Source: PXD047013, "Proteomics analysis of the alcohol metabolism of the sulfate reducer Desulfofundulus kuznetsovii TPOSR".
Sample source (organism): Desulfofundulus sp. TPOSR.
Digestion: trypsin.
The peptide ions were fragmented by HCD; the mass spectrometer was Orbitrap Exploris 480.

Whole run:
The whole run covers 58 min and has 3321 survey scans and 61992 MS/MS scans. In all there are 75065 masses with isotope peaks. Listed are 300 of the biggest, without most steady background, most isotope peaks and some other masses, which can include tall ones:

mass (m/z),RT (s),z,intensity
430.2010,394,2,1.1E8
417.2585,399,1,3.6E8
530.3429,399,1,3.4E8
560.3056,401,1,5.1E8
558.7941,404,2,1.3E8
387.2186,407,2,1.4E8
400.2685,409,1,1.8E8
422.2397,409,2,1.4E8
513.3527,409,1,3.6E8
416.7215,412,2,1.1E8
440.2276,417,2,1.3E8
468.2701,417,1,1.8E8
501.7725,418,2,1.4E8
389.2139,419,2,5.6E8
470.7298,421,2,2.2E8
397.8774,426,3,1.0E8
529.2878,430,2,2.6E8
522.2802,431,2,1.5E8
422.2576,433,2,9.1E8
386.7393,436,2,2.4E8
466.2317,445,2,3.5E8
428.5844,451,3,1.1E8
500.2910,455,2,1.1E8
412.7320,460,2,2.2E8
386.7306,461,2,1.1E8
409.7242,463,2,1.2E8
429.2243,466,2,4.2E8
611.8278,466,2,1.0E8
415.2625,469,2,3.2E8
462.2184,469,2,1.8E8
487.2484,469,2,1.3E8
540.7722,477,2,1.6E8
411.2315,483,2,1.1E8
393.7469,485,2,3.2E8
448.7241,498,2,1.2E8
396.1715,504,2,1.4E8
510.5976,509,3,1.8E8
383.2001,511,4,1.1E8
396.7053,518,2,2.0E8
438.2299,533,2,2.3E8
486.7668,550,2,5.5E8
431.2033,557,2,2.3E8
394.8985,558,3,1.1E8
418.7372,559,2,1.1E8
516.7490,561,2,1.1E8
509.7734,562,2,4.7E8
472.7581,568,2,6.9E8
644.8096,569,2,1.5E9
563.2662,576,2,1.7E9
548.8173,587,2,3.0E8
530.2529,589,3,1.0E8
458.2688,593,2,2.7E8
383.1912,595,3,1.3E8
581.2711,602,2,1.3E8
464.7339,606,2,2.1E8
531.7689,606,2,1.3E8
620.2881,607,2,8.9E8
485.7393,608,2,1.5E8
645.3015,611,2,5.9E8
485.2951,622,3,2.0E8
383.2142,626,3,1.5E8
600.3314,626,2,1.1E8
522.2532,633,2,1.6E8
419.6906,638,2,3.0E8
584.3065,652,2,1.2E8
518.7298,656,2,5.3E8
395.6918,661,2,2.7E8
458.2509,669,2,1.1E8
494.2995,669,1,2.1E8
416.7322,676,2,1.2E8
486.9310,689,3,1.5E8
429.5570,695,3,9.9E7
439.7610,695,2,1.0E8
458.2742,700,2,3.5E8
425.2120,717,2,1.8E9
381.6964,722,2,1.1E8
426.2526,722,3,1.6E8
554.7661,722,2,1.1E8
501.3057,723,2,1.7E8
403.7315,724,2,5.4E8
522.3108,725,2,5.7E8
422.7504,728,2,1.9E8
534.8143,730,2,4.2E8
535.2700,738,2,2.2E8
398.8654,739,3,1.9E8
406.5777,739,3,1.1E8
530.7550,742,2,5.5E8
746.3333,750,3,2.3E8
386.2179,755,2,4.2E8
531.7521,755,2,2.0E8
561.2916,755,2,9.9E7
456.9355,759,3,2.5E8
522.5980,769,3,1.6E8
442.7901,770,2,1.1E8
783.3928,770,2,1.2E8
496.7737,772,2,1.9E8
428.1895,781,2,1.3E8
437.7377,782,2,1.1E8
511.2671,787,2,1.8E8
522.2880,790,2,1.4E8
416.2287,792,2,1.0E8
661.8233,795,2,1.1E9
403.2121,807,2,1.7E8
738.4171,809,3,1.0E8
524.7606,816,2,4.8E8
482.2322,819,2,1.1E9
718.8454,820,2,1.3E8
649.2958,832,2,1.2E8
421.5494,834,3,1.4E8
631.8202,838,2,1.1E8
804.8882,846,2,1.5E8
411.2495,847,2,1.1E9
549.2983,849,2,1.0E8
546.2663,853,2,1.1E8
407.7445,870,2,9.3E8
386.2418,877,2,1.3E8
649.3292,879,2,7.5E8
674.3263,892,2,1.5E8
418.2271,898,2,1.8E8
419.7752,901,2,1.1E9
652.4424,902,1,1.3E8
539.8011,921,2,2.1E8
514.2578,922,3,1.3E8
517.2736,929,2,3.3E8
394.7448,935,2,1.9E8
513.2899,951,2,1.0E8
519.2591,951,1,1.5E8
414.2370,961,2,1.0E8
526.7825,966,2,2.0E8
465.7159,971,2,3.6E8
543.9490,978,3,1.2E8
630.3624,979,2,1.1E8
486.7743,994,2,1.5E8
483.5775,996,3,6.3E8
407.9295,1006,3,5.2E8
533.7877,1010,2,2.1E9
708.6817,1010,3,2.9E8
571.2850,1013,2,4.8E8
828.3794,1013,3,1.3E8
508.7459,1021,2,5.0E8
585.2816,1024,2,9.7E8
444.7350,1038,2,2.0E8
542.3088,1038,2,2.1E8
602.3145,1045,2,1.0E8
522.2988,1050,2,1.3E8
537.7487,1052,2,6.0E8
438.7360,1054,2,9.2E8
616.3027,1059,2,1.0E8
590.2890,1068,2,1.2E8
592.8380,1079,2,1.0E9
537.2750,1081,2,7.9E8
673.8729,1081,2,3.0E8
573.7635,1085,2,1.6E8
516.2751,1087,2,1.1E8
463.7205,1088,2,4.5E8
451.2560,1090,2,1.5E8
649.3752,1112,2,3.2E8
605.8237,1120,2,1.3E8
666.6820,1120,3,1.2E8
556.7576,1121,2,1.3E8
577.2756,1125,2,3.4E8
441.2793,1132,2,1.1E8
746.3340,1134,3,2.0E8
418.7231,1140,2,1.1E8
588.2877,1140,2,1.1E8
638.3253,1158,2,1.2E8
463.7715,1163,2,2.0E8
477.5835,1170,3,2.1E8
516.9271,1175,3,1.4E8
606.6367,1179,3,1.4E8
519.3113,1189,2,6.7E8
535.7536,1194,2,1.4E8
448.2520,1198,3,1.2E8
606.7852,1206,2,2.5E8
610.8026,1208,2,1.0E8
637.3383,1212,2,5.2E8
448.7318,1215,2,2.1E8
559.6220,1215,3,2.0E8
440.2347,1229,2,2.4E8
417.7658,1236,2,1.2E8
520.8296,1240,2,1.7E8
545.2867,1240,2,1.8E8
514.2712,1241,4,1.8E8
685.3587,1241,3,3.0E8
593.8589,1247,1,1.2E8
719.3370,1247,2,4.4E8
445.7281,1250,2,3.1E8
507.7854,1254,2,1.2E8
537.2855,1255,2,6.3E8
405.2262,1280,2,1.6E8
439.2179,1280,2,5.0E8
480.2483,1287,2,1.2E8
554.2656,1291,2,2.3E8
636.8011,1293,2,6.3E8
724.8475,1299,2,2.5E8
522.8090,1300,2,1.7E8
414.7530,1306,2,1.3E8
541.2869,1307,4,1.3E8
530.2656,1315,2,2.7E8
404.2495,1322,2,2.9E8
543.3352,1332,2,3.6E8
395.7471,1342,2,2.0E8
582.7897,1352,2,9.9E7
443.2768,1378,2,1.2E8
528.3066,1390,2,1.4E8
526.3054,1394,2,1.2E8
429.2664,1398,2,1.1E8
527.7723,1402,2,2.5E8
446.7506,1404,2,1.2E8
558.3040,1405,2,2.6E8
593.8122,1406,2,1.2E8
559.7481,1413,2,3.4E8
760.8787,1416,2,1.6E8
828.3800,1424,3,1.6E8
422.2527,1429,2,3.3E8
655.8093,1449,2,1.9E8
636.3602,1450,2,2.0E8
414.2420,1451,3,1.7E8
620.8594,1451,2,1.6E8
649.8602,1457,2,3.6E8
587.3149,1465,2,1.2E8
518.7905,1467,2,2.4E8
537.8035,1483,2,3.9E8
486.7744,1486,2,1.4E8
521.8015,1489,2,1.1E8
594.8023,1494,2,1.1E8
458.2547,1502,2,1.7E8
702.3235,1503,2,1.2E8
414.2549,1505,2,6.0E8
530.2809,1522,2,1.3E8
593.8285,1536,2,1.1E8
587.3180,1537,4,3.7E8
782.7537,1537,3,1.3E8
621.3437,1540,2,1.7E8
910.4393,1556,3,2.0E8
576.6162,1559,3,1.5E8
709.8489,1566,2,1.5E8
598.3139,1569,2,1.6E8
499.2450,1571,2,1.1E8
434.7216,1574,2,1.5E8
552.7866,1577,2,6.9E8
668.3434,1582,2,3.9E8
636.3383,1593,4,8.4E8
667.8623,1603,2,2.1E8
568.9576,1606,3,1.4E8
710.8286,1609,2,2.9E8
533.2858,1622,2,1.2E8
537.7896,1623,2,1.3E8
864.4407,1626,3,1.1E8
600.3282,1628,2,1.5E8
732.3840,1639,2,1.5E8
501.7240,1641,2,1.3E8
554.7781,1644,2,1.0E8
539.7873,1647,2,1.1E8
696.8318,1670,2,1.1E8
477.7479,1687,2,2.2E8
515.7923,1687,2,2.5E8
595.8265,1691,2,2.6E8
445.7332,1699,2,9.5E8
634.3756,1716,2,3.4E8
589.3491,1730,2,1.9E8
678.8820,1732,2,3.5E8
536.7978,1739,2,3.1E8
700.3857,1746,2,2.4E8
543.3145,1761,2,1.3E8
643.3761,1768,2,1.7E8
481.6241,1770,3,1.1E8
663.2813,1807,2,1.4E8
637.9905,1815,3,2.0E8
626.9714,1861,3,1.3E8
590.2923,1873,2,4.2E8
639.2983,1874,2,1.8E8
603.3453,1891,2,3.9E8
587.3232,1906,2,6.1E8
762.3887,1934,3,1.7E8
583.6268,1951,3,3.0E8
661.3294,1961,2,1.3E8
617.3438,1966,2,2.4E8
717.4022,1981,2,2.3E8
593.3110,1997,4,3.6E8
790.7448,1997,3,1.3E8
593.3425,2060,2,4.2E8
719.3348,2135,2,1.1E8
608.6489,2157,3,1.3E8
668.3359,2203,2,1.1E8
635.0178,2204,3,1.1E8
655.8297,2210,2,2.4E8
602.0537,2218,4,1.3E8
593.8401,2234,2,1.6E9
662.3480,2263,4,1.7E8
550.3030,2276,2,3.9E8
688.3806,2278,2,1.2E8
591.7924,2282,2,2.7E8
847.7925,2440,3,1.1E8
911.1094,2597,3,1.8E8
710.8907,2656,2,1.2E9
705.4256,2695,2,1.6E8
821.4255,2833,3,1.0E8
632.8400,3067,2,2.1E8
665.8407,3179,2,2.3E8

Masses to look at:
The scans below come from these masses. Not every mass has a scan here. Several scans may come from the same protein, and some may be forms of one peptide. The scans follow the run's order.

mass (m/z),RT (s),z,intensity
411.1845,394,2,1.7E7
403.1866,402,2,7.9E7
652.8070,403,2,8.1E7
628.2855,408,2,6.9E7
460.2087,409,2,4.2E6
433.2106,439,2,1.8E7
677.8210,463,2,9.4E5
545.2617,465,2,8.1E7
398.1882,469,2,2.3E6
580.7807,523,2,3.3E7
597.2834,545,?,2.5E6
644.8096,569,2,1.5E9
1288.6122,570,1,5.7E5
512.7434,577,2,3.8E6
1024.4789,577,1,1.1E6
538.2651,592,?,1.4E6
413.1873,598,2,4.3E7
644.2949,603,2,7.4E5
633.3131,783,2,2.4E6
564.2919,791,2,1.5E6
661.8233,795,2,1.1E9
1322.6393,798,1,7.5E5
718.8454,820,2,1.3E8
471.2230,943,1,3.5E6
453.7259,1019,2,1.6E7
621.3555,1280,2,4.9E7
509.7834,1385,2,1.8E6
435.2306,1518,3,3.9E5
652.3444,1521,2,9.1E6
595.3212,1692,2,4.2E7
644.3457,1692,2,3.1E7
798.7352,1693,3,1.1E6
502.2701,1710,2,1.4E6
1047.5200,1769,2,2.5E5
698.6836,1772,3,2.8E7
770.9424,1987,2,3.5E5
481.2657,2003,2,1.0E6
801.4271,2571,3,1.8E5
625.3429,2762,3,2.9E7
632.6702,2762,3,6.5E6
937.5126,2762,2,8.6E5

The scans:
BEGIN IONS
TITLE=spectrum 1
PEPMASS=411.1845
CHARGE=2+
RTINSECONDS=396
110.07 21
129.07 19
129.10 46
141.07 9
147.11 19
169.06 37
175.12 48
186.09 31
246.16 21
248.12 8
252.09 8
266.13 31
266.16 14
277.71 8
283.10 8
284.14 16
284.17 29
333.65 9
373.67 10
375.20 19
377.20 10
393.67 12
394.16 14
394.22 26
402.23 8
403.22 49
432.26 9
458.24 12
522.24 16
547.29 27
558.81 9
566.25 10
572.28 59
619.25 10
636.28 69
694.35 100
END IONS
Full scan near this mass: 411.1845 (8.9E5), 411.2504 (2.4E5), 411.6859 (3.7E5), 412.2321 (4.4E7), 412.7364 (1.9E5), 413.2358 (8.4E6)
Call: GQNM[Oxidation]EAR
Chance of being right: 99%
Labelled peaks:
b2-NH3	169.06
y1	175.12
b2	186.09
y2	246.16
b3-NH3	283.10
y6-H2O(2+)	373.67
y3	375.20
y4-CH4SO	458.24
y4	522.24
y5-CH4SO	572.28
y5-NH3	619.25
y5	636.28

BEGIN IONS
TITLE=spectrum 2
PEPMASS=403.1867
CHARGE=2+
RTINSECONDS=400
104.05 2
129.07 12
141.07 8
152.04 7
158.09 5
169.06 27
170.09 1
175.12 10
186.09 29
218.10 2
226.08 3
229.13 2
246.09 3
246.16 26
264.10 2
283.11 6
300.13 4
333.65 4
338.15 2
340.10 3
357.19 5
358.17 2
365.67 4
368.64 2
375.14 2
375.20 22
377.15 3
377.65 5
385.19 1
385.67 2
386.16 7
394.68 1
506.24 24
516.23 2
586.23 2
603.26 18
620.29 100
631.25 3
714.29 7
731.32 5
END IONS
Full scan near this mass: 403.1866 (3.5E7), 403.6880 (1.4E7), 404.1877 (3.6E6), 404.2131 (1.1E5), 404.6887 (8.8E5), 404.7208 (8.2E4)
Against scan 1, this peptide measures about 16.00 Da lighter. Shared peaks include scan 1's b2, y1, y2 and y3. Shifted by that mass: scan 1's y4 to 506.24, y5 to 620.29.
Call: GQNMEAR
Chance of being right: 99%
Labelled peaks:
imm M	104.05
a2	158.09
b2-NH3	169.06
y1	175.12
b2	186.09
int(NM-CO)	218.10
y2-NH3	229.13
int(NM)	246.09
y2	246.16
b3-NH3	283.11
b3	300.13
y3-H2O	357.19
y3-NH3	358.17
y6-H2O(2+)	365.67
y3	375.20
y4	506.24
y5-NH3	603.26
y5	620.29
b6	631.25
y6-NH3	731.32

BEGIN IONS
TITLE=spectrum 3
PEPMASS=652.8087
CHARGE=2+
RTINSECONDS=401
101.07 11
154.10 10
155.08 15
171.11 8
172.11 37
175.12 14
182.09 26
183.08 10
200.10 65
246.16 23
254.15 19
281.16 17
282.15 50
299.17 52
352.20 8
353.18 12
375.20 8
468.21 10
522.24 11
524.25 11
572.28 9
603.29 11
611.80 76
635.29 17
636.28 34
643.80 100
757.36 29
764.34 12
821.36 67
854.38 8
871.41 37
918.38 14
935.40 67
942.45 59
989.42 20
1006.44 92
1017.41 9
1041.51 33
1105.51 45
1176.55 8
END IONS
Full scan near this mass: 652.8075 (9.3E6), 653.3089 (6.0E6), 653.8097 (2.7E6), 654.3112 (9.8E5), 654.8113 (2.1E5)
Relative to scan 1, this peptide measures about 483.25 Da heavier. The peaks in common include scan 1's y1, y2, y3, y4 and y5.
Call: QAVANGQNM[Oxidation]EAR
Chance of being right: 99%
Labelled peaks:
a1	101.07
int(AV)	171.11
a2	172.11
y1	175.12
b2-H2O	182.09
b2-NH3	183.08
b2	200.10
y2	246.16
b3-H2O	281.16
b3-NH3	282.15
b3	299.17
b4-H2O	352.20
b4-NH3	353.18
y3	375.20
y8(2+)	468.21
y4	522.24
b6-NH3	524.25
y5-CH4SO	572.28
y5	636.28
p-H2O(2+)	643.80
y7-CH4SO	757.36
y6	764.34
y7	821.36
y8-CH4SO	871.41
y8-NH3	918.38
y8	935.40
y9-CH4SO	942.45
y9-NH3	989.42
y9	1006.44
y10-CH4SO	1041.51
y10	1105.51
y11	1176.55

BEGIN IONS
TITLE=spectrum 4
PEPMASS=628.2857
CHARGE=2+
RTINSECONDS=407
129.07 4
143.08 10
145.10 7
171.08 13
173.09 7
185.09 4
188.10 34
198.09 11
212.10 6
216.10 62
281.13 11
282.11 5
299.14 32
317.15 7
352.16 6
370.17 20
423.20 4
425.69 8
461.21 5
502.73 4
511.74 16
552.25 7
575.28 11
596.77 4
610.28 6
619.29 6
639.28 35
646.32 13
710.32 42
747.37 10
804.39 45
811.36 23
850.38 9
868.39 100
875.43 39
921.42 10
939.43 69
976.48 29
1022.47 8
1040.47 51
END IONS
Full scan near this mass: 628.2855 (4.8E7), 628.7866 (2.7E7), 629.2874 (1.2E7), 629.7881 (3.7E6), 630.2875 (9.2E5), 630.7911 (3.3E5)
Call: NTTAGTASEM[Oxidation]TR
Chance of being right: 99%
Labelled peaks:
int(AG)	129.07
int(TA-CO)	145.10
int(TA)	173.09
a2	188.10
b2-H2O	198.09
b2	216.10
b3-H2O	299.14
b3	317.15
b4-H2O	370.17
y3	423.20
y8-H2O(2+)	425.69
y9-H2O(2+)	461.21
y10-H2O(2+)	511.74
y4	552.25
y5-CH4SO	575.28
p-H2O(2+)	619.29
y5	639.28
y6-CH4SO	646.32
y6	710.32
y7-CH4SO	747.37
y8-CH4SO	804.39
y7	811.36
y8-H2O	850.38
y8	868.39
y9-CH4SO	875.43
y9-H2O	921.42
y9	939.43
y10-CH4SO	976.48
y10-H2O	1022.47
y10	1040.47

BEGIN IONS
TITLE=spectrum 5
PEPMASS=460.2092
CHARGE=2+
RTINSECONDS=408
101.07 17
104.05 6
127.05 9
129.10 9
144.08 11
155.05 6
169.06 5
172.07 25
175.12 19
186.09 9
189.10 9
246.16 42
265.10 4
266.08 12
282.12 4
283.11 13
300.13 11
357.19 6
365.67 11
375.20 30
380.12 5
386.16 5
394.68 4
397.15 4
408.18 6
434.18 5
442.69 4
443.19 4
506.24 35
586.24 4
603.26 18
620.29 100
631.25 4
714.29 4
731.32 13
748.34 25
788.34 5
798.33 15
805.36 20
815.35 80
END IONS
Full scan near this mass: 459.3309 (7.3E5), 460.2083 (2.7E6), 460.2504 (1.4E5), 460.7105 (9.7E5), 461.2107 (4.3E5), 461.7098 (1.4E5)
Compared with scan 2, this peptide measures about 114.05 Da heavier. Recurring here: that scan's y1, y2, y3, y4 and y5. Shifted by that mass: scan 2's b2 to 300.13 (b3 here).
Call: NGQNMEAR
Chance of being right: 99%
Labelled peaks:
imm Q	101.07
imm M	104.05
a2	144.08
b2-NH3	155.05
b2	172.07
y1	175.12
int(GQ)	186.09
y2	246.16
b3-H2O	282.12
b3-NH3	283.11
b3	300.13
y3-H2O	357.19
y6-H2O(2+)	365.67
y3	375.20
y7-NH3(2+)	394.68
b4-NH3	397.15
y4	506.24
y5-NH3	603.26
y5	620.29
y6-NH3	731.32
y6	748.34
y7-NH3	788.34
y7	805.36

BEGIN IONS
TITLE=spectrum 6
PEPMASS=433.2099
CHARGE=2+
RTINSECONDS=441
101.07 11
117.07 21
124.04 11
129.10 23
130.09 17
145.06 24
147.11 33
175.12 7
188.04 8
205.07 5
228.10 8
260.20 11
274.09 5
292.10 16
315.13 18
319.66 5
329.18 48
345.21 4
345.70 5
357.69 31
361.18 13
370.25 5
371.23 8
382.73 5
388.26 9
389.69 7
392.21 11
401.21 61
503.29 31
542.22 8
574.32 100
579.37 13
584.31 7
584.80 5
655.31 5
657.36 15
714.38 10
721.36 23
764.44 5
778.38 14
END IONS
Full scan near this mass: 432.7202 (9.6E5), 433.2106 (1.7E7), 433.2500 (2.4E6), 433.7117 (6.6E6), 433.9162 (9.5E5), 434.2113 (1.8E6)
Call: SGM[Oxidation]ADQIK
Chance of being right: 99%
Labelled peaks:
imm Q	101.07
a2	117.07
y1-H2O	129.10
y1-NH3	130.09
b2	145.06
y1	147.11
int(GM[Oxidation])	205.07
b3-CH4SO	228.10
y2	260.20
b3-H2O	274.09
b3	292.10
int(ADQ)	315.13
y6-CH4SO(2+)	329.18
y7-CH4SO(2+)	357.69
y6(2+)	361.18
y3-H2O	370.25
y3-NH3	371.23
y3	388.26
y7(2+)	389.69
p-CH4SO(2+)	401.21
y4	503.29
b6-CH4SO	542.22
y5	574.32
b7-CH4SO	655.31
y6-CH4SO	657.36
y7-CH4SO	714.38
y6	721.36
y7	778.38

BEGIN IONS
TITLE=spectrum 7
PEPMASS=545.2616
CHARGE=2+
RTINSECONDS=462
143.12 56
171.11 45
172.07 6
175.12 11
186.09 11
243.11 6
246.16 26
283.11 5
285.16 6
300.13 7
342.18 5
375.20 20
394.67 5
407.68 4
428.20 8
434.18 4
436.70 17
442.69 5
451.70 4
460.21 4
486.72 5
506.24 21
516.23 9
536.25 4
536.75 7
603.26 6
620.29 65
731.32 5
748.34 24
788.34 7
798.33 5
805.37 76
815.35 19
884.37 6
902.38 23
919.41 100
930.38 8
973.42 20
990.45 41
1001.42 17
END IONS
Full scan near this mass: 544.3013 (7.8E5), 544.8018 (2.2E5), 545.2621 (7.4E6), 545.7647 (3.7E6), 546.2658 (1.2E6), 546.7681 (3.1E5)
Against scan 5, this peptide measures about 170.10 Da heavier. The peaks in common include scan 5's y1, y2, y3, y4, y5, y6 and y7. Shifted by that mass: that scan's b2 to 342.18 (b4 here).
Call: VANGQNMEAR
Chance of being right: 99%
Labelled peaks:
a2	143.12
b2	171.11
int(NG)	172.07
y1	175.12
int(AN)	186.09
int(QN)	243.11
y2	246.16
b3	285.16
int(NGQ)	300.13
b4	342.18
y3	375.20
y7-NH3(2+)	394.67
y8-NH3(2+)	451.70
y8(2+)	460.21
y9-H2O(2+)	486.72
y4	506.24
p-NH3(2+)	536.75
y5-NH3	603.26
y5	620.29
y6-NH3	731.32
y6	748.34
y7-NH3	788.34
y7	805.37
y8-NH3	902.38
y8	919.41
y9-NH3	973.42
y9	990.45

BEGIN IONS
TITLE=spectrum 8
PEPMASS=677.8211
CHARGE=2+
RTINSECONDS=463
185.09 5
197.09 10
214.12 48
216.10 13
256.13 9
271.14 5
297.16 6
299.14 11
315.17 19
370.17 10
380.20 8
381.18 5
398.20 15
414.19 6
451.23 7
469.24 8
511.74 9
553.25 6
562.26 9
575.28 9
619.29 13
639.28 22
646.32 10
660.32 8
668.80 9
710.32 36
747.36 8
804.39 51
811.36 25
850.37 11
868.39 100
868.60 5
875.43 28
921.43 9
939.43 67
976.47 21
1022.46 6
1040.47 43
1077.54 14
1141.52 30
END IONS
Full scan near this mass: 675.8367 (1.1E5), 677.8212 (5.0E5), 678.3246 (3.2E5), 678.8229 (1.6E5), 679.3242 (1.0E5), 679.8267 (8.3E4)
Compared with scan 4, this peptide measures about 99.07 Da heavier. Shared peaks include that scan's y5, y6, y7, y8, y9 and y10. Shifted by that mass: scan 4's b2 to 315.17 (b3 here).
Call: VNTTAGTASEM[Oxidation]TR
Chance of being right: 99%
Labelled peaks:
b2-NH3	197.09
b2	214.12
int(NT)	216.10
b3-H2O	297.16
b3	315.17
b4-H2O	398.20
b5-H2O	469.24
y10-H2O(2+)	511.74
y11-H2O(2+)	562.26
y5	639.28
y6-CH4SO	646.32
y6	710.32
y7-CH4SO	747.36
y8-CH4SO	804.39
y7	811.36
y8-H2O	850.37
y8	868.39
y9-CH4SO	875.43
y9	939.43
y10-H2O	1022.46
y10	1040.47
y11	1141.52

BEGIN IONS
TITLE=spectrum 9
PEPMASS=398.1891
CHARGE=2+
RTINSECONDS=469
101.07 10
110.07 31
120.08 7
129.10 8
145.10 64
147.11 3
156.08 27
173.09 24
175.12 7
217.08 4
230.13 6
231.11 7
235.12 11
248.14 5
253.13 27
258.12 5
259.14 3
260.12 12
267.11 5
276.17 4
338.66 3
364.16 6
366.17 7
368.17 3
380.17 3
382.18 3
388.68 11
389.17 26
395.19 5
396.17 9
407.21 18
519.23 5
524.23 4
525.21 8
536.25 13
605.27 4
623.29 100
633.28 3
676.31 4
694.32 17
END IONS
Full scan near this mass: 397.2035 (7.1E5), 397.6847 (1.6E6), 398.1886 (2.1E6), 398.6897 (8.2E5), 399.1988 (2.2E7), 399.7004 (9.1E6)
Call: TASEMTR
Chance of being right: 99%
Labelled peaks:
a2	145.10
b2	173.09
y1	175.12
int(SE)	217.08
y2-NH3	259.14
y2	276.17
y6-H2O(2+)	338.66
y3	407.21
y4	536.25
y5-H2O	605.27
y5	623.29
y6-H2O	676.31
y6	694.32

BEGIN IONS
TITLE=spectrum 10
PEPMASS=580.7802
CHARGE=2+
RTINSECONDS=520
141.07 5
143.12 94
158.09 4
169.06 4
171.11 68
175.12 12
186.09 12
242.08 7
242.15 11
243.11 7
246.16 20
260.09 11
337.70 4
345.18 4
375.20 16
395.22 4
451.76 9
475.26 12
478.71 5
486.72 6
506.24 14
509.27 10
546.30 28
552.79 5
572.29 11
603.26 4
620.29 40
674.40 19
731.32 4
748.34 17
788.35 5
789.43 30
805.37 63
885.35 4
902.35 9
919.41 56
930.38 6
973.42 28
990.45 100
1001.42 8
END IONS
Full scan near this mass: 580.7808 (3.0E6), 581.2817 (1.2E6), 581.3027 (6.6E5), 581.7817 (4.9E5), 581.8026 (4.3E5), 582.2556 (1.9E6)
Relative to scan 7, the neutral mass is about 71.04 Da heavier. Recurring here: scan 7's y2, y3, y4, y5, y6, y7, y8 and y9. Shifted by that mass: that scan's b2 to 242.15 (b3 here).
Call: AVANGQNMEAR
Chance of being right: 99%
Labelled peaks:
a2	143.12
y1-NH3	158.09
b2	171.11
y1	175.12
int(AN)	186.09
b3	242.15
int(QN)	243.11
y2	246.16
y3	375.20
y9-H2O(2+)	486.72
y4	506.24
y5-NH3	603.26
y5	620.29
y6-NH3	731.32
y6	748.34
y7	805.37
y8	919.41
y9-NH3	973.42
y9	990.45

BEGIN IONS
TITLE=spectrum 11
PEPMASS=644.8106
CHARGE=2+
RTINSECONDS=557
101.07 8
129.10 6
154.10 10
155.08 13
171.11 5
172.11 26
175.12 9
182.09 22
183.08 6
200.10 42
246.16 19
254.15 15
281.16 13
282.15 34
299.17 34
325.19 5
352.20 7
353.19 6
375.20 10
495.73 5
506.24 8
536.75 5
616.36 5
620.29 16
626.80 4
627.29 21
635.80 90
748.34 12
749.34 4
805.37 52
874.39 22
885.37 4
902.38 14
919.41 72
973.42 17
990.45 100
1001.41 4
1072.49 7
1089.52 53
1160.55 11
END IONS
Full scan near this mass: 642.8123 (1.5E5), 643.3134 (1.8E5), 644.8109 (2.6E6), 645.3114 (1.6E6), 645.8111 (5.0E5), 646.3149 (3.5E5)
Against scan 3, the neutral mass is about 16.00 Da lighter. Shared peaks include scan 3's b2, b3, y1, y2 and y3. Moved by the same mass: that scan's y4 to 506.24, y5 to 620.29, y6 to 748.34, y7 to 805.37, y8 to 919.41.
Call: QAVANGQNMEAR
Chance of being right: 99%
Labelled peaks:
a1	101.07
int(AV)	171.11
a2	172.11
y1	175.12
b2-H2O	182.09
b2-NH3	183.08
b2	200.10
y2	246.16
b3-H2O	281.16
b3-NH3	282.15
b3	299.17
b4-H2O	352.20
b4-NH3	353.19
y3	375.20
y9(2+)	495.73
y4	506.24
y10-NH3(2+)	536.75
y5	620.29
p-H2O(2+)	635.80
y6	748.34
y7	805.37
y8-NH3	902.38
y8	919.41
y9-NH3	973.42
y9	990.45
y10-NH3	1072.49
y10	1089.52
y11	1160.55

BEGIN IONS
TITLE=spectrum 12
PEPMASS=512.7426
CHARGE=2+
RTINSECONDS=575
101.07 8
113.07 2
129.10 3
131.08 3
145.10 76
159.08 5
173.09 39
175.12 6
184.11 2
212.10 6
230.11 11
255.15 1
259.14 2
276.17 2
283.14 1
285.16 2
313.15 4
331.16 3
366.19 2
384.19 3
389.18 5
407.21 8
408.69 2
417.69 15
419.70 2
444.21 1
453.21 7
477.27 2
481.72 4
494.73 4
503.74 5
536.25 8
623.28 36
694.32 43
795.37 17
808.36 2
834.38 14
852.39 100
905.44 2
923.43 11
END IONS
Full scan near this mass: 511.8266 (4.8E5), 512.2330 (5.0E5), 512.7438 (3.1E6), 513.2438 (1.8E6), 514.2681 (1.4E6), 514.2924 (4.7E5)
Compared with scan 9, the neutral mass is about 229.11 Da heavier. Shared peaks include scan 9's b2, y1, y2, y3, y4, y5 and y6.
Call: TAGTASEMTR
Chance of being right: 99%
Labelled peaks:
int(GT-CO)	131.08
a2	145.10
int(GT)	159.08
b2	173.09
y1	175.12
b3-H2O	212.10
b3	230.11
y2-NH3	259.14
y2	276.17
b4-H2O	313.15
b4	331.16
b5-H2O	384.19
y7-H2O(2+)	389.18
y3	407.21
y8-H2O(2+)	417.69
y9-H2O(2+)	453.21
p-H2O(2+)	503.74
y4	536.25
y5	623.28
y6	694.32
y7	795.37
y8-H2O	834.38
y8	852.39
y9	923.43

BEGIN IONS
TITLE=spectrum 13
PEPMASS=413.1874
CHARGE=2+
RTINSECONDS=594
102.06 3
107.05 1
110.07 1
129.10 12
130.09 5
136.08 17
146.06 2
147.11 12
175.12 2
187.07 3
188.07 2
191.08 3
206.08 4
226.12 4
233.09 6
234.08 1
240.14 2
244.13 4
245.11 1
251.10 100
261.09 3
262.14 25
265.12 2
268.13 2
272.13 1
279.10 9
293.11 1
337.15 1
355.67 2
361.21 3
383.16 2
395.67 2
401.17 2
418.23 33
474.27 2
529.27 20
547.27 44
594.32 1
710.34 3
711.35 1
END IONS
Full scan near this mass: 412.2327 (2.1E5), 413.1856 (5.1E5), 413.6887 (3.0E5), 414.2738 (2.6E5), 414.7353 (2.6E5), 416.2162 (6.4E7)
Call: DYEGVDK
Chance of being right: 99%
Labelled peaks:
imm E	102.06
y1-H2O	129.10
y1-NH3	130.09
imm Y	136.08
y1	147.11
int(EG)	187.07
y2-H2O	244.13
y2-NH3	245.11
a2	251.10
b2-H2O	261.09
y2	262.14
int(YE-CO)	265.12
int(GVD)	272.13
b2	279.10
int(YE)	293.11
y6(2+)	355.67
y3	361.21
int(EGVD)	401.17
y4	418.23
y5-H2O	529.27
y5	547.27
y6	710.34

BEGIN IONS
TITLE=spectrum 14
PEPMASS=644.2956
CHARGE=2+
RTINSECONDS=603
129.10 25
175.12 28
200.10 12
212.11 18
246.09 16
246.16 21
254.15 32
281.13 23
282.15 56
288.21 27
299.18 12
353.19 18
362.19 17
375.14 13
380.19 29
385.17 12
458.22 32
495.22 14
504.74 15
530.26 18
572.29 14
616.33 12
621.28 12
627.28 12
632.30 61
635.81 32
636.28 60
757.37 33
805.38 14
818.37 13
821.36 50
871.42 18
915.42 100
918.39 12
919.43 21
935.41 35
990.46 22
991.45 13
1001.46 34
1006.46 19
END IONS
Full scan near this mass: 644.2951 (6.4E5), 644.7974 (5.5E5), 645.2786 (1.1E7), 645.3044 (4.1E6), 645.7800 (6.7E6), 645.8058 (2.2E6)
Compared with scan 3, this peptide measures about 17.03 Da lighter. Shared peaks include scan 3's y1, y2, y5, y7, y8 and y9. Shifted by that mass: scan 3's b3 to 282.15.
Call: [Gln->pyro-Glu]-QAVANGQNM[Oxidation]EAR
Chance of being right: 99%
Labelled peaks:
y1	175.12
y2	246.16
a3	254.15
b3	282.15
b4	353.19
y9-NH3(2+)	495.22
y5	636.28
y7-CH4SO	757.37
y7	821.36
y8-NH3	918.39
y8	935.41
y9	1006.46

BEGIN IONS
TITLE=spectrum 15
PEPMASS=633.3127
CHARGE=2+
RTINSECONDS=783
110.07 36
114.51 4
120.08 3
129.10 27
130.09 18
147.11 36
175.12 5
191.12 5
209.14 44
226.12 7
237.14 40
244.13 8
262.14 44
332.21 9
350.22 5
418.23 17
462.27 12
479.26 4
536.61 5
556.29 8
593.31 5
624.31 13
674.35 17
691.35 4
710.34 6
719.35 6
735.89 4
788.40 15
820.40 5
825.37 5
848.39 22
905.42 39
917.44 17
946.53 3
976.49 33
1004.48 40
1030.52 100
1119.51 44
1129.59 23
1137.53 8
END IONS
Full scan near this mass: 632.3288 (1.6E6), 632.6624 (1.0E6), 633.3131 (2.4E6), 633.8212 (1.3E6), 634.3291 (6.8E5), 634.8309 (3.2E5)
Relative to scan 13, the neutral mass is about 440.25 Da heavier. The peaks in common include that scan's y1, y2, y4 and y6. Moved by the same mass: scan 13's b2 to 719.35 (b6 here).
Call: GNIRDYEGVDK
Chance of being right: 99%
Labelled peaks:
y1-H2O	129.10
y1-NH3	130.09
y1	147.11
y2-H2O	244.13
y2	262.14
y4	418.23
b5	556.29
p-H2O(2+)	624.31
y6	710.34
b6	719.35
a7	820.40
y7	825.37
b7	848.39
b8	905.42
a9	976.49
b9	1004.48
b10	1119.51

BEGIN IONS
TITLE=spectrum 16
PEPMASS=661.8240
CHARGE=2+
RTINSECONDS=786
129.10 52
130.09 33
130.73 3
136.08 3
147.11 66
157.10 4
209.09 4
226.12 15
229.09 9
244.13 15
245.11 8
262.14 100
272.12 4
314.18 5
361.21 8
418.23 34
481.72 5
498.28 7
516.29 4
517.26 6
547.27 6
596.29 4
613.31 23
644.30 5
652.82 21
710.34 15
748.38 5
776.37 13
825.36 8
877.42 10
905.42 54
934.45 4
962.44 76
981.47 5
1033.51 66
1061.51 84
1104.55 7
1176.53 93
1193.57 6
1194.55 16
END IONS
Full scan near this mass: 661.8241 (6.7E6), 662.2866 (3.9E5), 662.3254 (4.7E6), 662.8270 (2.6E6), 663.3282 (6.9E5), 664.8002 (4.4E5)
Relative to scan 15, this peptide measures about 57.02 Da heavier. Shared peaks include that scan's y1, y2, y4, y6 and y7. Moved by the same mass: that scan's b5 to 613.31 (b6 here), b6 to 776.37 (b7 here), b7 to 905.42 (b8 here), b8 to 962.44 (b9 here), b9 to 1061.51 (b10 here).
Call: GGNIRDYEGVDK
Chance of being right: 99%
Labelled peaks:
y1-H2O	129.10
y1-NH3	130.09
imm Y	136.08
y1	147.11
int(GV)	157.10
b3	229.09
y2-H2O	244.13
y2-NH3	245.11
y2	262.14
int(GVD)	272.12
y3	361.21
y4	418.23
b9(2+)	481.72
b5	498.28
y5	547.27
b6-NH3	596.29
b6	613.31
p-H2O(2+)	652.82
y6	710.34
a7	748.38
b7	776.37
y7	825.36
a8	877.42
b8	905.42
b9	962.44
y8	981.47
a10	1033.51
b10	1061.51
b11	1176.53

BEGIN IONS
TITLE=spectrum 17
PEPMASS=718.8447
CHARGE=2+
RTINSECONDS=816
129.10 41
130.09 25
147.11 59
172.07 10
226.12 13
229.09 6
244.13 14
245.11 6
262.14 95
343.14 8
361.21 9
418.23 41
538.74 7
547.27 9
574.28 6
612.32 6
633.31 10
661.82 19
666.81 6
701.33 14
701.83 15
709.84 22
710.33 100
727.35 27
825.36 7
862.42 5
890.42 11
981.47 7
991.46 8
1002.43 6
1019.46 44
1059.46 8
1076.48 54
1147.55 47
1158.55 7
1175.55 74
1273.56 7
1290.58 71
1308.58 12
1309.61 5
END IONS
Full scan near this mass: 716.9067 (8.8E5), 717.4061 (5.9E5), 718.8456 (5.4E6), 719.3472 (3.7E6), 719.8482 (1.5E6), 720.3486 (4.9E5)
Compared with scan 16, this peptide measures about 114.04 Da heavier. The peaks in common include scan 16's y1, y2, y3, y4, y5, y6, y7 and y8. Moved by the same mass: scan 16's b3 to 343.14 (b4 here), b5 to 612.32 (b6 here), b6 to 727.35 (b7 here), b7 to 890.42 (b8 here), b8 to 1019.46 (b9 here).
Call: NGGNIRDYEGVDK
Chance of being right: 99%
Labelled peaks:
y1-H2O	129.10
y1-NH3	130.09
y1	147.11
b2	172.07
b3	229.09
y2-H2O	244.13
y2-NH3	245.11
y2	262.14
b4	343.14
y3	361.21
y4	418.23
b10(2+)	538.74
y5	547.27
b6	612.32
y11(2+)	633.31
y12(2+)	661.82
p-H2O(2+)	709.84
y6	710.33
b7	727.35
y7	825.36
a8	862.42
b8	890.42
y8	981.47
a9	991.46
b9-NH3	1002.43
b9	1019.46
b10-NH3	1059.46
b10	1076.48
a11	1147.55
b11	1175.55
b12-NH3	1273.56
b12	1290.58

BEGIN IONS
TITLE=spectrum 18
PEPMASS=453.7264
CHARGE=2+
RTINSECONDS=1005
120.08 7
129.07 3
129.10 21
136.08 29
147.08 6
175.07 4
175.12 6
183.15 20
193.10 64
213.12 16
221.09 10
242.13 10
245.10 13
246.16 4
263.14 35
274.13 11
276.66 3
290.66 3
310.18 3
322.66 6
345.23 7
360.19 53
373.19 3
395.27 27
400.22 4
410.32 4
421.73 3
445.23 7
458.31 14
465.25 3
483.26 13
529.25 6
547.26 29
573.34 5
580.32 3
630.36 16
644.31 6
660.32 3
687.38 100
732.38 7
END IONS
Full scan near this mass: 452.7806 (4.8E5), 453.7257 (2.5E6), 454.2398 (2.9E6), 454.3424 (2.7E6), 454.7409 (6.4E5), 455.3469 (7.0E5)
Call: SSKPM[Oxidation]PPF
Chance of being right: 95%
Labelled peaks:
imm F	120.08
a2	147.08
b2	175.07
y2	263.14
b5(2+)	274.13
b6(2+)	322.66
y3	360.19
int(KPM[Oxidation])	373.19
b4	400.22
p-CH4SO(2+)	421.73
b5-CH4SO	483.26
b5-H2O	529.25
b5	547.26
b6-CH4SO	580.32
b6	644.31
y6	732.38

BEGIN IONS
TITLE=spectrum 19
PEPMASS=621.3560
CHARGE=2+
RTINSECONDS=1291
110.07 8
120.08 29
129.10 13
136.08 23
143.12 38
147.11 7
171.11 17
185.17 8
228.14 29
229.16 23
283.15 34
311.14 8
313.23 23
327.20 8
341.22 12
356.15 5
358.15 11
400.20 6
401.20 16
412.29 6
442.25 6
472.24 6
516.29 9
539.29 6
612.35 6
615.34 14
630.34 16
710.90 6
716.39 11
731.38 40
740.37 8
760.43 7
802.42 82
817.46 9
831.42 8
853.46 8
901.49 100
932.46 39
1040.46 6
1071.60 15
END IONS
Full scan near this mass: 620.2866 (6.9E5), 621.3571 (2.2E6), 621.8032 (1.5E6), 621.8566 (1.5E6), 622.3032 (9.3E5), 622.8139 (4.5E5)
Call: GIGIVATNGGNIR
Chance of being right: 99%
Labelled peaks:
a2	143.12
b2	171.11
b3	228.14
a4	313.23
b4	341.22
y4-NH3	442.25
y5	516.29
p-H2O(2+)	612.35
y6	630.34
y7	731.38
y8	802.42
y9	901.49
y11	1071.60

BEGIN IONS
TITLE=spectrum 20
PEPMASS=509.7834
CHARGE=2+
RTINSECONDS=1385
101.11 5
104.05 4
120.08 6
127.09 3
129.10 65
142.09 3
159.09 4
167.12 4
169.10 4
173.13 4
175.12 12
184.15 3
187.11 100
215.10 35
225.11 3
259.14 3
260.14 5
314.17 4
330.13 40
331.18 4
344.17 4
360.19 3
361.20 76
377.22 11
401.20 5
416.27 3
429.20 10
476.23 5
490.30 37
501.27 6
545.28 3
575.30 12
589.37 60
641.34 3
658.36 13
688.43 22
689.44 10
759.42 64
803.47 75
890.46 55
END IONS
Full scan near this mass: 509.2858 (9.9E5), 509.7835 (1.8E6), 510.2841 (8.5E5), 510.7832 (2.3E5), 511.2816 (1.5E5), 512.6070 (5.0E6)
Call: KMAIVDWR
Chance of being right: 99%
Labelled peaks:
a1	101.11
imm M	104.05
imm W	159.09
y1	175.12
b2	260.14
b3	331.18
y2-NH3	344.17
y2	361.20
y3	476.23
p-NH3(2+)	501.27
y4	575.30
b6-NH3	641.34
b6	658.36
y6	759.42
y7	890.46

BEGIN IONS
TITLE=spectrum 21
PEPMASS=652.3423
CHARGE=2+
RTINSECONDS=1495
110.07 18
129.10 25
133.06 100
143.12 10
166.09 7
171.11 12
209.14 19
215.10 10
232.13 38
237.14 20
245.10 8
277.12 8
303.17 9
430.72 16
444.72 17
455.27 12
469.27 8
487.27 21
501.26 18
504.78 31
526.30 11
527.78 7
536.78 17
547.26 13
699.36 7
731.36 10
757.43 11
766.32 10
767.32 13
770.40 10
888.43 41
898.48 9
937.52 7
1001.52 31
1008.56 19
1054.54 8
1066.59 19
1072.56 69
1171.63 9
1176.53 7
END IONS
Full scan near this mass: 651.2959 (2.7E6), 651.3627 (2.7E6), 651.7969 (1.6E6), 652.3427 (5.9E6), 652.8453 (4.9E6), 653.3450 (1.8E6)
Call: SSKPM[Oxidation]PPFIAVN
Chance of being right: 98%
Labelled peaks:
y1	133.06
int(AV-CO)	143.12
int(AV)	171.11
y2-NH3	215.10
y2	232.13
int(PM[Oxidation])	245.10
b3	303.17
b8(2+)	444.72
int(PPFI)	455.27
b9(2+)	501.26
int(PPFIA)	526.30
b10-H2O(2+)	527.78
b10(2+)	536.78
b5	547.26
int(PM[Oxidation]PPFI)	699.36
y7	757.43
b8	888.43
y9-CH4SO	937.52
b9	1001.52
b10-CH4SO	1008.56
b10-H2O	1054.54
b10	1072.56
b11	1171.63

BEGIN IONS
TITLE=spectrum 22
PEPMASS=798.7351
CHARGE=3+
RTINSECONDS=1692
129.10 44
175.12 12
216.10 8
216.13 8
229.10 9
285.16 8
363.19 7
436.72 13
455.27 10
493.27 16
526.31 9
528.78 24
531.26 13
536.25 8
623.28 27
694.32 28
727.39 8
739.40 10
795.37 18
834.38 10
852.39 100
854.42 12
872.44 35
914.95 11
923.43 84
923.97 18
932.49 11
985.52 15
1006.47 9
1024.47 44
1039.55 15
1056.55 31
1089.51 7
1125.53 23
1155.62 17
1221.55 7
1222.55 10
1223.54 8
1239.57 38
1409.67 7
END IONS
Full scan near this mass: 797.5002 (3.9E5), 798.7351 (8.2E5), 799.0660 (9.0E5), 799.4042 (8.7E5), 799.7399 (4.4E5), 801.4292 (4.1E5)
Compared with scan 12, the neutral mass is about 1369.71 Da heavier. Recurring here: that scan's y1, y4, y5, y6, y7, y8 and y9.
Call: SSKPMPPFIAVNTTAGTASEMTR
Chance of being right: 99%
Labelled peaks:
y1	175.12
int(NT)	216.10
int(SK)	216.13
int(PM)	229.10
b3-H2O	285.16
b7(2+)	363.19
b8(2+)	436.72
int(PPFI)	455.27
b9(2+)	493.27
b10(2+)	528.78
b5	531.26
y4	536.25
y5	623.28
y6	694.32
b14-H2O(2+)	727.39
y7	795.37
y8-H2O	834.38
y8	852.39
b8-H2O	854.42
b8	872.44
y9	923.43
y18-NH3(2+)	923.97
y18(2+)	932.49
b9	985.52
y10-H2O	1006.47
y10	1024.47
b10-NH3	1039.55
b10	1056.55
y11	1125.53
b11	1155.62
y12-H2O	1221.55
y12-NH3	1222.55
y12	1239.57
y14	1409.67

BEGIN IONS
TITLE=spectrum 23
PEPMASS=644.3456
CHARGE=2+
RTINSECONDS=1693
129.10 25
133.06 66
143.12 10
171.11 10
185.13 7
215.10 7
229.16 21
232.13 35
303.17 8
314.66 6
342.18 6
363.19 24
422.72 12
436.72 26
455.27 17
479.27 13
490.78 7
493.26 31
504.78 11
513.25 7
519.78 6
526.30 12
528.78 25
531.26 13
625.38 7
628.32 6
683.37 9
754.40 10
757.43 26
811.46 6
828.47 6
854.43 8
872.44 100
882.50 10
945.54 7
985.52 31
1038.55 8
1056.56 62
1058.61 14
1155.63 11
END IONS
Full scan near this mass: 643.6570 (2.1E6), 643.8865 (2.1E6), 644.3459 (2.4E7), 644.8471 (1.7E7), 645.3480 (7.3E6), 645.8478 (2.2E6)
Compared with scan 21, the neutral mass is about 15.99 Da lighter. The peaks in common include scan 21's b3, y1, y2 and y7. Shifted by that mass, divided by the ion's charge: that scan's b5 to 531.26, b8 to 872.44, b8(2+) to 436.72, b9 to 985.52, b9(2+) to 493.26.
Call: SSKPMPPFIAVN
Chance of being right: 99%
Labelled peaks:
y1	133.06
int(AV-CO)	143.12
int(AV)	171.11
int(IA)	185.13
y2-NH3	215.10
y2	232.13
b3	303.17
b6(2+)	314.66
int(PPF)	342.18
b7(2+)	363.19
b8(2+)	436.72
int(PPFI)	455.27
b9(2+)	493.26
b5-H2O	513.25
b10-H2O(2+)	519.78
int(PPFIA)	526.30
b10(2+)	528.78
b5	531.26
int(PPFIAV)	625.38
b6	628.32
int(PMPPFI)	683.37
y7	757.43
b8-H2O	854.43
b8	872.44
b9	985.52
b10-H2O	1038.55
b10	1056.56
b11	1155.63

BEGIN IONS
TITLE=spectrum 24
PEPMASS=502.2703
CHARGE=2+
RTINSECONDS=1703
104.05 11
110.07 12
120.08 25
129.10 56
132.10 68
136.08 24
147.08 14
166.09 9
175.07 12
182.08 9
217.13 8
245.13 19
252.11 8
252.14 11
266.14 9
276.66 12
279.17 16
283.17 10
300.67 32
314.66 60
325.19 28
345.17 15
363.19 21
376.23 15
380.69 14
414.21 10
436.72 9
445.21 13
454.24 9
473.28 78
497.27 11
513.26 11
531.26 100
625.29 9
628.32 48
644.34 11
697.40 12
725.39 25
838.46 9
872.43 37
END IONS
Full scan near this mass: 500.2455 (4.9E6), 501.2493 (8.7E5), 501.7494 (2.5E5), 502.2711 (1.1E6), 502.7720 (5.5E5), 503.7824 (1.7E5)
Against scan 23, this peptide measures about 284.15 Da lighter. The peaks in common include that scan's b5, b6, b6(2+), b7(2+), b8 and b8(2+). Shifted by that mass: scan 23's y7 to 473.28 (y4 here).
Call: SSKPMPPFI
Chance of being right: 98%
Labelled peaks:
imm M	104.05
imm F	120.08
y1	132.10
a2	147.08
b2	175.07
int(PF-CO)	217.13
int(PF)	245.13
b5(2+)	266.14
y2	279.17
b6(2+)	314.66
b7(2+)	363.19
y3	376.23
b8(2+)	436.72
y4	473.28
b5-H2O	513.26
b5	531.26
b6	628.32
b8	872.43

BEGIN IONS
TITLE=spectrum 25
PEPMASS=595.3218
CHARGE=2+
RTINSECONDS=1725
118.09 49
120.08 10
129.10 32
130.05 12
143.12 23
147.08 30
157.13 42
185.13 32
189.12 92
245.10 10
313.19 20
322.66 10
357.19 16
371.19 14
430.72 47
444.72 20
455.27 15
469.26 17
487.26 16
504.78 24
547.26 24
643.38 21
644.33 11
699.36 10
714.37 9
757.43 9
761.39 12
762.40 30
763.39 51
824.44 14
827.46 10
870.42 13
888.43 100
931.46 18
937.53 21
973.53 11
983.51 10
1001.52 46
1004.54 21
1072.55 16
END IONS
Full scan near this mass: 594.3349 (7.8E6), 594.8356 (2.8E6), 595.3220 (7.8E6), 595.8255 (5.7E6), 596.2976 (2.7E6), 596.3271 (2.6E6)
Relative to scan 21, this peptide measures about 114.04 Da lighter. Recurring here: that scan's b5, b8, b8(2+), b9 and b10. Shifted by that mass: that scan's y2 to 118.09 (y1 here), y7 to 643.38 (y6 here).
Call: SSKPM[Oxidation]PPFIAV
Chance of being right: 98%
Labelled peaks:
y1	118.09
imm F	120.08
a2	147.08
int(IA-CO)	157.13
int(IA)	185.13
y2	189.12
int(PM[Oxidation])	245.10
int(SKP)	313.19
b6(2+)	322.66
b7(2+)	371.19
b8(2+)	444.72
int(PPFI)	455.27
b5	547.26
y6	643.38
int(PM[Oxidation]PPFI)	699.36
b8-CH4SO	824.44
b8-H2O	870.42
b8	888.43
b9-CH4SO	937.53
a9	973.53
b9-H2O	983.51
b9	1001.52
b10	1072.55

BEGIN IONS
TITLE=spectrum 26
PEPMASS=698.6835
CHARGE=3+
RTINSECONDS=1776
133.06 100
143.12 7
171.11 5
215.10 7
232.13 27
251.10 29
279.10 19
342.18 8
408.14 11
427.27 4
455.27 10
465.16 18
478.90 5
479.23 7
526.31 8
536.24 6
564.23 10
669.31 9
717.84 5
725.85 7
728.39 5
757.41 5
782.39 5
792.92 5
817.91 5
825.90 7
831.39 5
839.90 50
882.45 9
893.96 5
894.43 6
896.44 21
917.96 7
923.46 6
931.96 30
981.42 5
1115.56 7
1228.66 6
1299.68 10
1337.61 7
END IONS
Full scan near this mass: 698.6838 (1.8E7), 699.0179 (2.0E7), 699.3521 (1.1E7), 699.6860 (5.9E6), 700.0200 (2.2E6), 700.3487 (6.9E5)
Relative to scan 23, this peptide measures about 806.35 Da heavier. The peaks in common include that scan's y1 and y2. Shifted by that mass, divided by the ion's charge: that scan's b5 to 1337.61 (b12 here), b6(2+) to 717.84 (b13(2+) here), b8(2+) to 839.90 (b15(2+) here), b9(2+) to 896.44 (b16(2+) here), b10(2+) to 931.96 (b17(2+) here).
Call: DYEGVDKSSKPMPPFIAVN
Chance of being right: 99%
Labelled peaks:
y1	133.06
int(AV-CO)	143.12
int(AV)	171.11
y2-NH3	215.10
y2	232.13
a2	251.10
b2	279.10
int(PPF)	342.18
b3	408.14
int(PPFI)	455.27
b4	465.16
int(PPFIA)	526.31
a5	536.24
b5	564.23
b12(2+)	669.31
b13(2+)	717.84
b15-NH3(2+)	831.39
b15(2+)	839.90
b16(2+)	896.44
b17(2+)	931.96
b9	981.42
b12	1337.61

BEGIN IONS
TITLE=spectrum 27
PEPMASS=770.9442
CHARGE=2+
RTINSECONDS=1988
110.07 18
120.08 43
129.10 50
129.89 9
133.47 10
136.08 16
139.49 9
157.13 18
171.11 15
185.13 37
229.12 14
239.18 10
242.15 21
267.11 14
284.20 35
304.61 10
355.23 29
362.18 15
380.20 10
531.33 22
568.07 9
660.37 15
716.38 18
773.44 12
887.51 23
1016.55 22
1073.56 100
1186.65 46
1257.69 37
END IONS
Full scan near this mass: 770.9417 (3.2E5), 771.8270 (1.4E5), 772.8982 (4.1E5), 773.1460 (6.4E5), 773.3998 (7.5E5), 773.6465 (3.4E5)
Call: IAVALGENIEGLSVR
Chance of being right: 99%
Labelled peaks:
a2	157.13
int(AV)	171.11
b2	185.13
int(AVA)	242.15
b3	284.20
b4	355.23
y5	531.33
y6	660.37
y8	887.51
y9	1016.55
y10	1073.56
y11	1186.65
y12	1257.69

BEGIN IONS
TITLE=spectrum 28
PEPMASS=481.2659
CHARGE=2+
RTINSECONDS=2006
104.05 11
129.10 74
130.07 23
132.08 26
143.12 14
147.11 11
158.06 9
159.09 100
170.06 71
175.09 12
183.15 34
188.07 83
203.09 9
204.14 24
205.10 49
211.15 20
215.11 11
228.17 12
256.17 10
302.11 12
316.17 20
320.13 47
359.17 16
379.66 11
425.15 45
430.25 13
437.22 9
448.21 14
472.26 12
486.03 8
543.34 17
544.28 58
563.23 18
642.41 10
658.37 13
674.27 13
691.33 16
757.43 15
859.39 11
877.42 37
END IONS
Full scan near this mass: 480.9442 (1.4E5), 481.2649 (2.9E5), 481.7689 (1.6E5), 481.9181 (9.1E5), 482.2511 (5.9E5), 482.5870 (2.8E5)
Call: VKMAIVDW
Chance of being right: 99%
Labelled peaks:
imm M	104.05
imm W	159.09
y1	205.10
b2-NH3	211.15
b2	228.17
y2-H2O	302.11
int(MAI)	316.17
y2	320.13
b4	430.25
p-H2O(2+)	472.26
b5	543.34
b6	642.41
b7	757.43

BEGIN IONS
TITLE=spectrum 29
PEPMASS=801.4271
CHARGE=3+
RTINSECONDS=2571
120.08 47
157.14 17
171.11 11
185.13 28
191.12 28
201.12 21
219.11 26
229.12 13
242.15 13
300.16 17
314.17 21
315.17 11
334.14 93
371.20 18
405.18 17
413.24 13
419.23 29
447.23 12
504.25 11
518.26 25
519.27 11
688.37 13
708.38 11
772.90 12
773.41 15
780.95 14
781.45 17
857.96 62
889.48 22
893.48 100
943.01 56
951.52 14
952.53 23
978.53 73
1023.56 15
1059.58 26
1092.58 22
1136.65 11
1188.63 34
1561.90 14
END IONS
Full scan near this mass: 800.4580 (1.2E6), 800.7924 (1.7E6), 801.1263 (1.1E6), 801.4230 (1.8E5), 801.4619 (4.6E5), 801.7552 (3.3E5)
Call: FADIAVALGENIEGLSVREAAEK
Chance of being right: 99%
Labelled peaks:
imm F	120.08
int(IA-CO)	157.14
int(AV)	171.11
int(IA)	185.13
a2	191.12
int(LS)	201.12
b2	219.11
int(DI)	229.12
int(AVA)	242.15
int(ADI)	300.16
b3	334.14
int(ADIA)	371.20
int(IEGL)	413.24
a4	419.23
b4	447.23
b7	688.37
y13(2+)	708.38
y14(2+)	772.90
y14(2+) 13C	773.41
y16(2+)	857.96
y8	889.48
y17(2+)	893.48
y18(2+)	943.01
y19(2+)	978.53
y10	1059.58
y21(2+)	1092.58
y11	1188.63

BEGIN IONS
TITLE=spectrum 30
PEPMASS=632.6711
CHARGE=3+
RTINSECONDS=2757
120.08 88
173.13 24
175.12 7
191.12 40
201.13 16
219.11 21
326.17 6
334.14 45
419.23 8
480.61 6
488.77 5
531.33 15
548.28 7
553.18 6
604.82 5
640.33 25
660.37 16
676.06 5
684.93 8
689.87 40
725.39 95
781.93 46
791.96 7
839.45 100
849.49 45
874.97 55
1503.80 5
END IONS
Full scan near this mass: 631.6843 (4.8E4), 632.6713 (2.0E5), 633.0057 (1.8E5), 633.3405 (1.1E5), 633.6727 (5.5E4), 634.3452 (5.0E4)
Against scan 29, this peptide measures about 506.27 Da lighter. The peaks in common include that scan's b2 and b3. Moved by the same mass, divided by the ion's charge: that scan's y16(2+) to 604.82 (y11(2+) here), y17(2+) to 640.33 (y12(2+) here), y18(2+) to 689.87 (y13(2+) here), y19(2+) to 725.39 (y14(2+) here), y21(2+) to 839.45 (y16(2+) here).
Call: FADIAVALGENIEGLSVR, carrying a sodium ion in place of a proton (+21.982 Da) at an undetermined site
Chance of being right: 90%
Labelled peaks:
imm F	120.08
int(LS-CO)	173.13
y1	175.12
a2	191.12
int(LS)	201.13
b2	219.11
b3	334.14
y5	531.33
y10(2+)	548.28
y11(2+)	604.82
y12(2+)	640.33
y6	660.37
y13(2+)	689.87
y14(2+)	725.39
y15(2+)	781.93
y16(2+)	839.45
y17(2+)	874.97

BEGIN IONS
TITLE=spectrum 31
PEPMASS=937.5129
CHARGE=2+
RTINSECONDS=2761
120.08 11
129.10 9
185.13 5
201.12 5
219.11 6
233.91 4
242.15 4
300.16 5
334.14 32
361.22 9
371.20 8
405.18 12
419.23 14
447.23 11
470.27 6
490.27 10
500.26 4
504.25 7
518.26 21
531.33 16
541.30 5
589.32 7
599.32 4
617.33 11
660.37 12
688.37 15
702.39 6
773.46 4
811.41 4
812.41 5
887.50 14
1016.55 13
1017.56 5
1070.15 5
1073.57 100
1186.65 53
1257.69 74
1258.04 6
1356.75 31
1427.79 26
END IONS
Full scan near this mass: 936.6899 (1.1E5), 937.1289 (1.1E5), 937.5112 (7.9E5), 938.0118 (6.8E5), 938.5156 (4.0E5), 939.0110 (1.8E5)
Relative to scan 30, the neutral mass is about 21.98 Da lighter. Recurring here: that scan's b2, b3, y5 and y6.
Call: FADIAVALGENIEGLSVR
Chance of being right: 99%
Labelled peaks:
imm F	120.08
int(IA)	185.13
int(LS)	201.12
b2	219.11
int(AVA)	242.15
int(ADI)	300.16
b3	334.14
y3	361.22
int(ADIA)	371.20
a4	419.23
b4	447.23
a5	490.27
b5-H2O	500.26
b5	518.26
y5	531.33
b6-H2O	599.32
b6	617.33
y6	660.37
b7	688.37
y7	773.46
y8	887.50
y9	1016.55
y10	1073.57
y11	1186.65
y12	1257.69
y13	1356.75
y14	1427.79

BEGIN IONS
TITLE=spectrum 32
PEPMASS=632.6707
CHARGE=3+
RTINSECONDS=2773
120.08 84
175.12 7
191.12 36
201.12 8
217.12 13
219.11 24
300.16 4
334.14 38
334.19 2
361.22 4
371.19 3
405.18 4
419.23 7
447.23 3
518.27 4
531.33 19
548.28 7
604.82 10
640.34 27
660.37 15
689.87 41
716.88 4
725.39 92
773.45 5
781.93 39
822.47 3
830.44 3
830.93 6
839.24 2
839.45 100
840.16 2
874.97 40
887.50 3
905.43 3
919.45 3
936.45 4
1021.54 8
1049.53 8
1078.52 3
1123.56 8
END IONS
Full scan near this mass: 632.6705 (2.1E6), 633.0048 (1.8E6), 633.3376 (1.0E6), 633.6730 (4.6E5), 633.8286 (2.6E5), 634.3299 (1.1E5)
Same precursor as scan 30 and at about the same time. Shared peaks include that scan's y10(2+), y11(2+), y12(2+), y13(2+), y14(2+), y15(2+), y16(2+) and y17(2+).
Call: FADIAVALGENIEGLSVR with a sodium ion in place of a proton (+21.982 Da); the site is not settled
Chance of being right: 90%
Labelled peaks:
imm F	120.08
y1	175.12
a2	191.12
int(LS)	201.12
b2	219.11
int(ADI)	300.16
b3	334.14
y3	361.22
int(ADIA)	371.19
a4	419.23
b4	447.23
b5	518.27
y5	531.33
y10(2+)	548.28
y11(2+)	604.82
y12(2+)	640.34
y6	660.37
y13(2+)	689.87
y14-NH3(2+)	716.88
y14(2+)	725.39
y15(2+)	781.93
y16-H2O(2+)	830.44
y16-NH3(2+)	830.93
y16(2+)	839.45
y17(2+)	874.97
y8	887.50
y10-NH3	1078.52
b11	1123.56

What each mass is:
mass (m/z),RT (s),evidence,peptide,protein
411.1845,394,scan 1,GQNM[Oxidation]EAR,Iron-containing alcohol dehydrogenase (A0A6N7IMC2)
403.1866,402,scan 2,GQNMEAR,Iron-containing alcohol dehydrogenase (A0A6N7IMC2)
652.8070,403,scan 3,QAVANGQNM[Oxidation]EAR,Iron-containing alcohol dehydrogenase (A0A6N7IMC2)
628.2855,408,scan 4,NTTAGTASEM[Oxidation]TR,Iron-containing alcohol dehydrogenase (A0A6N7IMC2)
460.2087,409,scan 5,NGQNMEAR,Iron-containing alcohol dehydrogenase (A0A6N7IMC2)
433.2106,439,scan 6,SGM[Oxidation]ADQIK,Iron-containing alcohol dehydrogenase (A0A6N7IMC2)
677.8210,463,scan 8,VNTTAGTASEM[Oxidation]TR,Iron-containing alcohol dehydrogenase (A0A6N7IMC2)
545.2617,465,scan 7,VANGQNMEAR,Iron-containing alcohol dehydrogenase (A0A6N7IMC2)
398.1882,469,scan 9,TASEMTR,Iron-containing alcohol dehydrogenase (A0A6N7IMC2)
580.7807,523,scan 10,AVANGQNMEAR,Iron-containing alcohol dehydrogenase (A0A6N7IMC2)
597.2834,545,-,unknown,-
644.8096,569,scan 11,QAVANGQNMEAR,Iron-containing alcohol dehydrogenase (A0A6N7IMC2)
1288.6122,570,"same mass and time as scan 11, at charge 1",QAVANGQNMEAR,Iron-containing alcohol dehydrogenase (A0A6N7IMC2)
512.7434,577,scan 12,TAGTASEMTR,Iron-containing alcohol dehydrogenase (A0A6N7IMC2)
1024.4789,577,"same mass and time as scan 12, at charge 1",TAGTASEMTR,Iron-containing alcohol dehydrogenase (A0A6N7IMC2)
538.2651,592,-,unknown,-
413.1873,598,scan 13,DYEGVDK,Iron-containing alcohol dehydrogenase (A0A6N7IMC2)
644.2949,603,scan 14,[Gln->pyro-Glu]-QAVANGQNM[Oxidation]EAR,Iron-containing alcohol dehydrogenase (A0A6N7IMC2)
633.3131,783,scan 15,GNIRDYEGVDK,Iron-containing alcohol dehydrogenase (A0A6N7IMC2)
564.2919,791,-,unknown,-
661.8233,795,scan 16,GGNIRDYEGVDK,Iron-containing alcohol dehydrogenase (A0A6N7IMC2)
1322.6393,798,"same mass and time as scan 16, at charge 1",GGNIRDYEGVDK,Iron-containing alcohol dehydrogenase (A0A6N7IMC2)
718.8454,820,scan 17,NGGNIRDYEGVDK,Iron-containing alcohol dehydrogenase (A0A6N7IMC2)
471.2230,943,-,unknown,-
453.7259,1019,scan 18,SSKPM[Oxidation]PPF,Iron-containing alcohol dehydrogenase (A0A6N7IMC2)
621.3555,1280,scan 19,GIGIVATNGGNIR,Iron-containing alcohol dehydrogenase (A0A6N7IMC2)
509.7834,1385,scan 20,KMAIVDWR,Iron-containing alcohol dehydrogenase (A0A6N7IMC2)
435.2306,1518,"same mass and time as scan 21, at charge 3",SSKPM[Oxidation]PPFIAVN,Iron-containing alcohol dehydrogenase (A0A6N7IMC2)
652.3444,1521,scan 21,SSKPM[Oxidation]PPFIAVN,Iron-containing alcohol dehydrogenase (A0A6N7IMC2)
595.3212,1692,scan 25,SSKPM[Oxidation]PPFIAV,Iron-containing alcohol dehydrogenase (A0A6N7IMC2)
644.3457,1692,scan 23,SSKPMPPFIAVN,Iron-containing alcohol dehydrogenase (A0A6N7IMC2)
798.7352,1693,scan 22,SSKPMPPFIAVNTTAGTASEMTR,Iron-containing alcohol dehydrogenase (A0A6N7IMC2)
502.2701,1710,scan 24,SSKPMPPFI,Iron-containing alcohol dehydrogenase (A0A6N7IMC2)
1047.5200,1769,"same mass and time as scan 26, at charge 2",DYEGVDKSSKPMPPFIAVN,Iron-containing alcohol dehydrogenase (A0A6N7IMC2)
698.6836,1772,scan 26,DYEGVDKSSKPMPPFIAVN,Iron-containing alcohol dehydrogenase (A0A6N7IMC2)
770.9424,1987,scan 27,IAVALGENIEGLSVR,Iron-containing alcohol dehydrogenase (A0A6N7IMC2)
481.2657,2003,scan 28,VKMAIVDW,Iron-containing alcohol dehydrogenase (A0A6N7IMC2)
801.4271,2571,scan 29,FADIAVALGENIEGLSVREAAEK,Iron-containing alcohol dehydrogenase (A0A6N7IMC2)
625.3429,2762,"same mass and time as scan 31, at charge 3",FADIAVALGENIEGLSVR,Iron-containing alcohol dehydrogenase (A0A6N7IMC2)
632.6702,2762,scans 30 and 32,FADIAVALGENIEGLSVR + a sodium ion in place of a proton (+21.982 Da) (site open),Iron-containing alcohol dehydrogenase (A0A6N7IMC2)
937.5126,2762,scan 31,FADIAVALGENIEGLSVR,Iron-containing alcohol dehydrogenase (A0A6N7IMC2)

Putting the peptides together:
- Scans 1, 2, 3, 4, 5, 6, 7, 8, 9, 10, 11, 12, 13, 14, 15, 16, 17, 18, 19, 20, 21, 22, 23, 24, 25, 26, 27, 28, 29, 30, 31 and 32: 26 peptides of Iron-containing alcohol dehydrogenase (GFC01_00315, A0A6N7IMC2, Desulfofundulus thermobenzoicus). These scans cover residues 49-56, 110-152, 163-171, 233-244 and 304-326 of its 387 residues.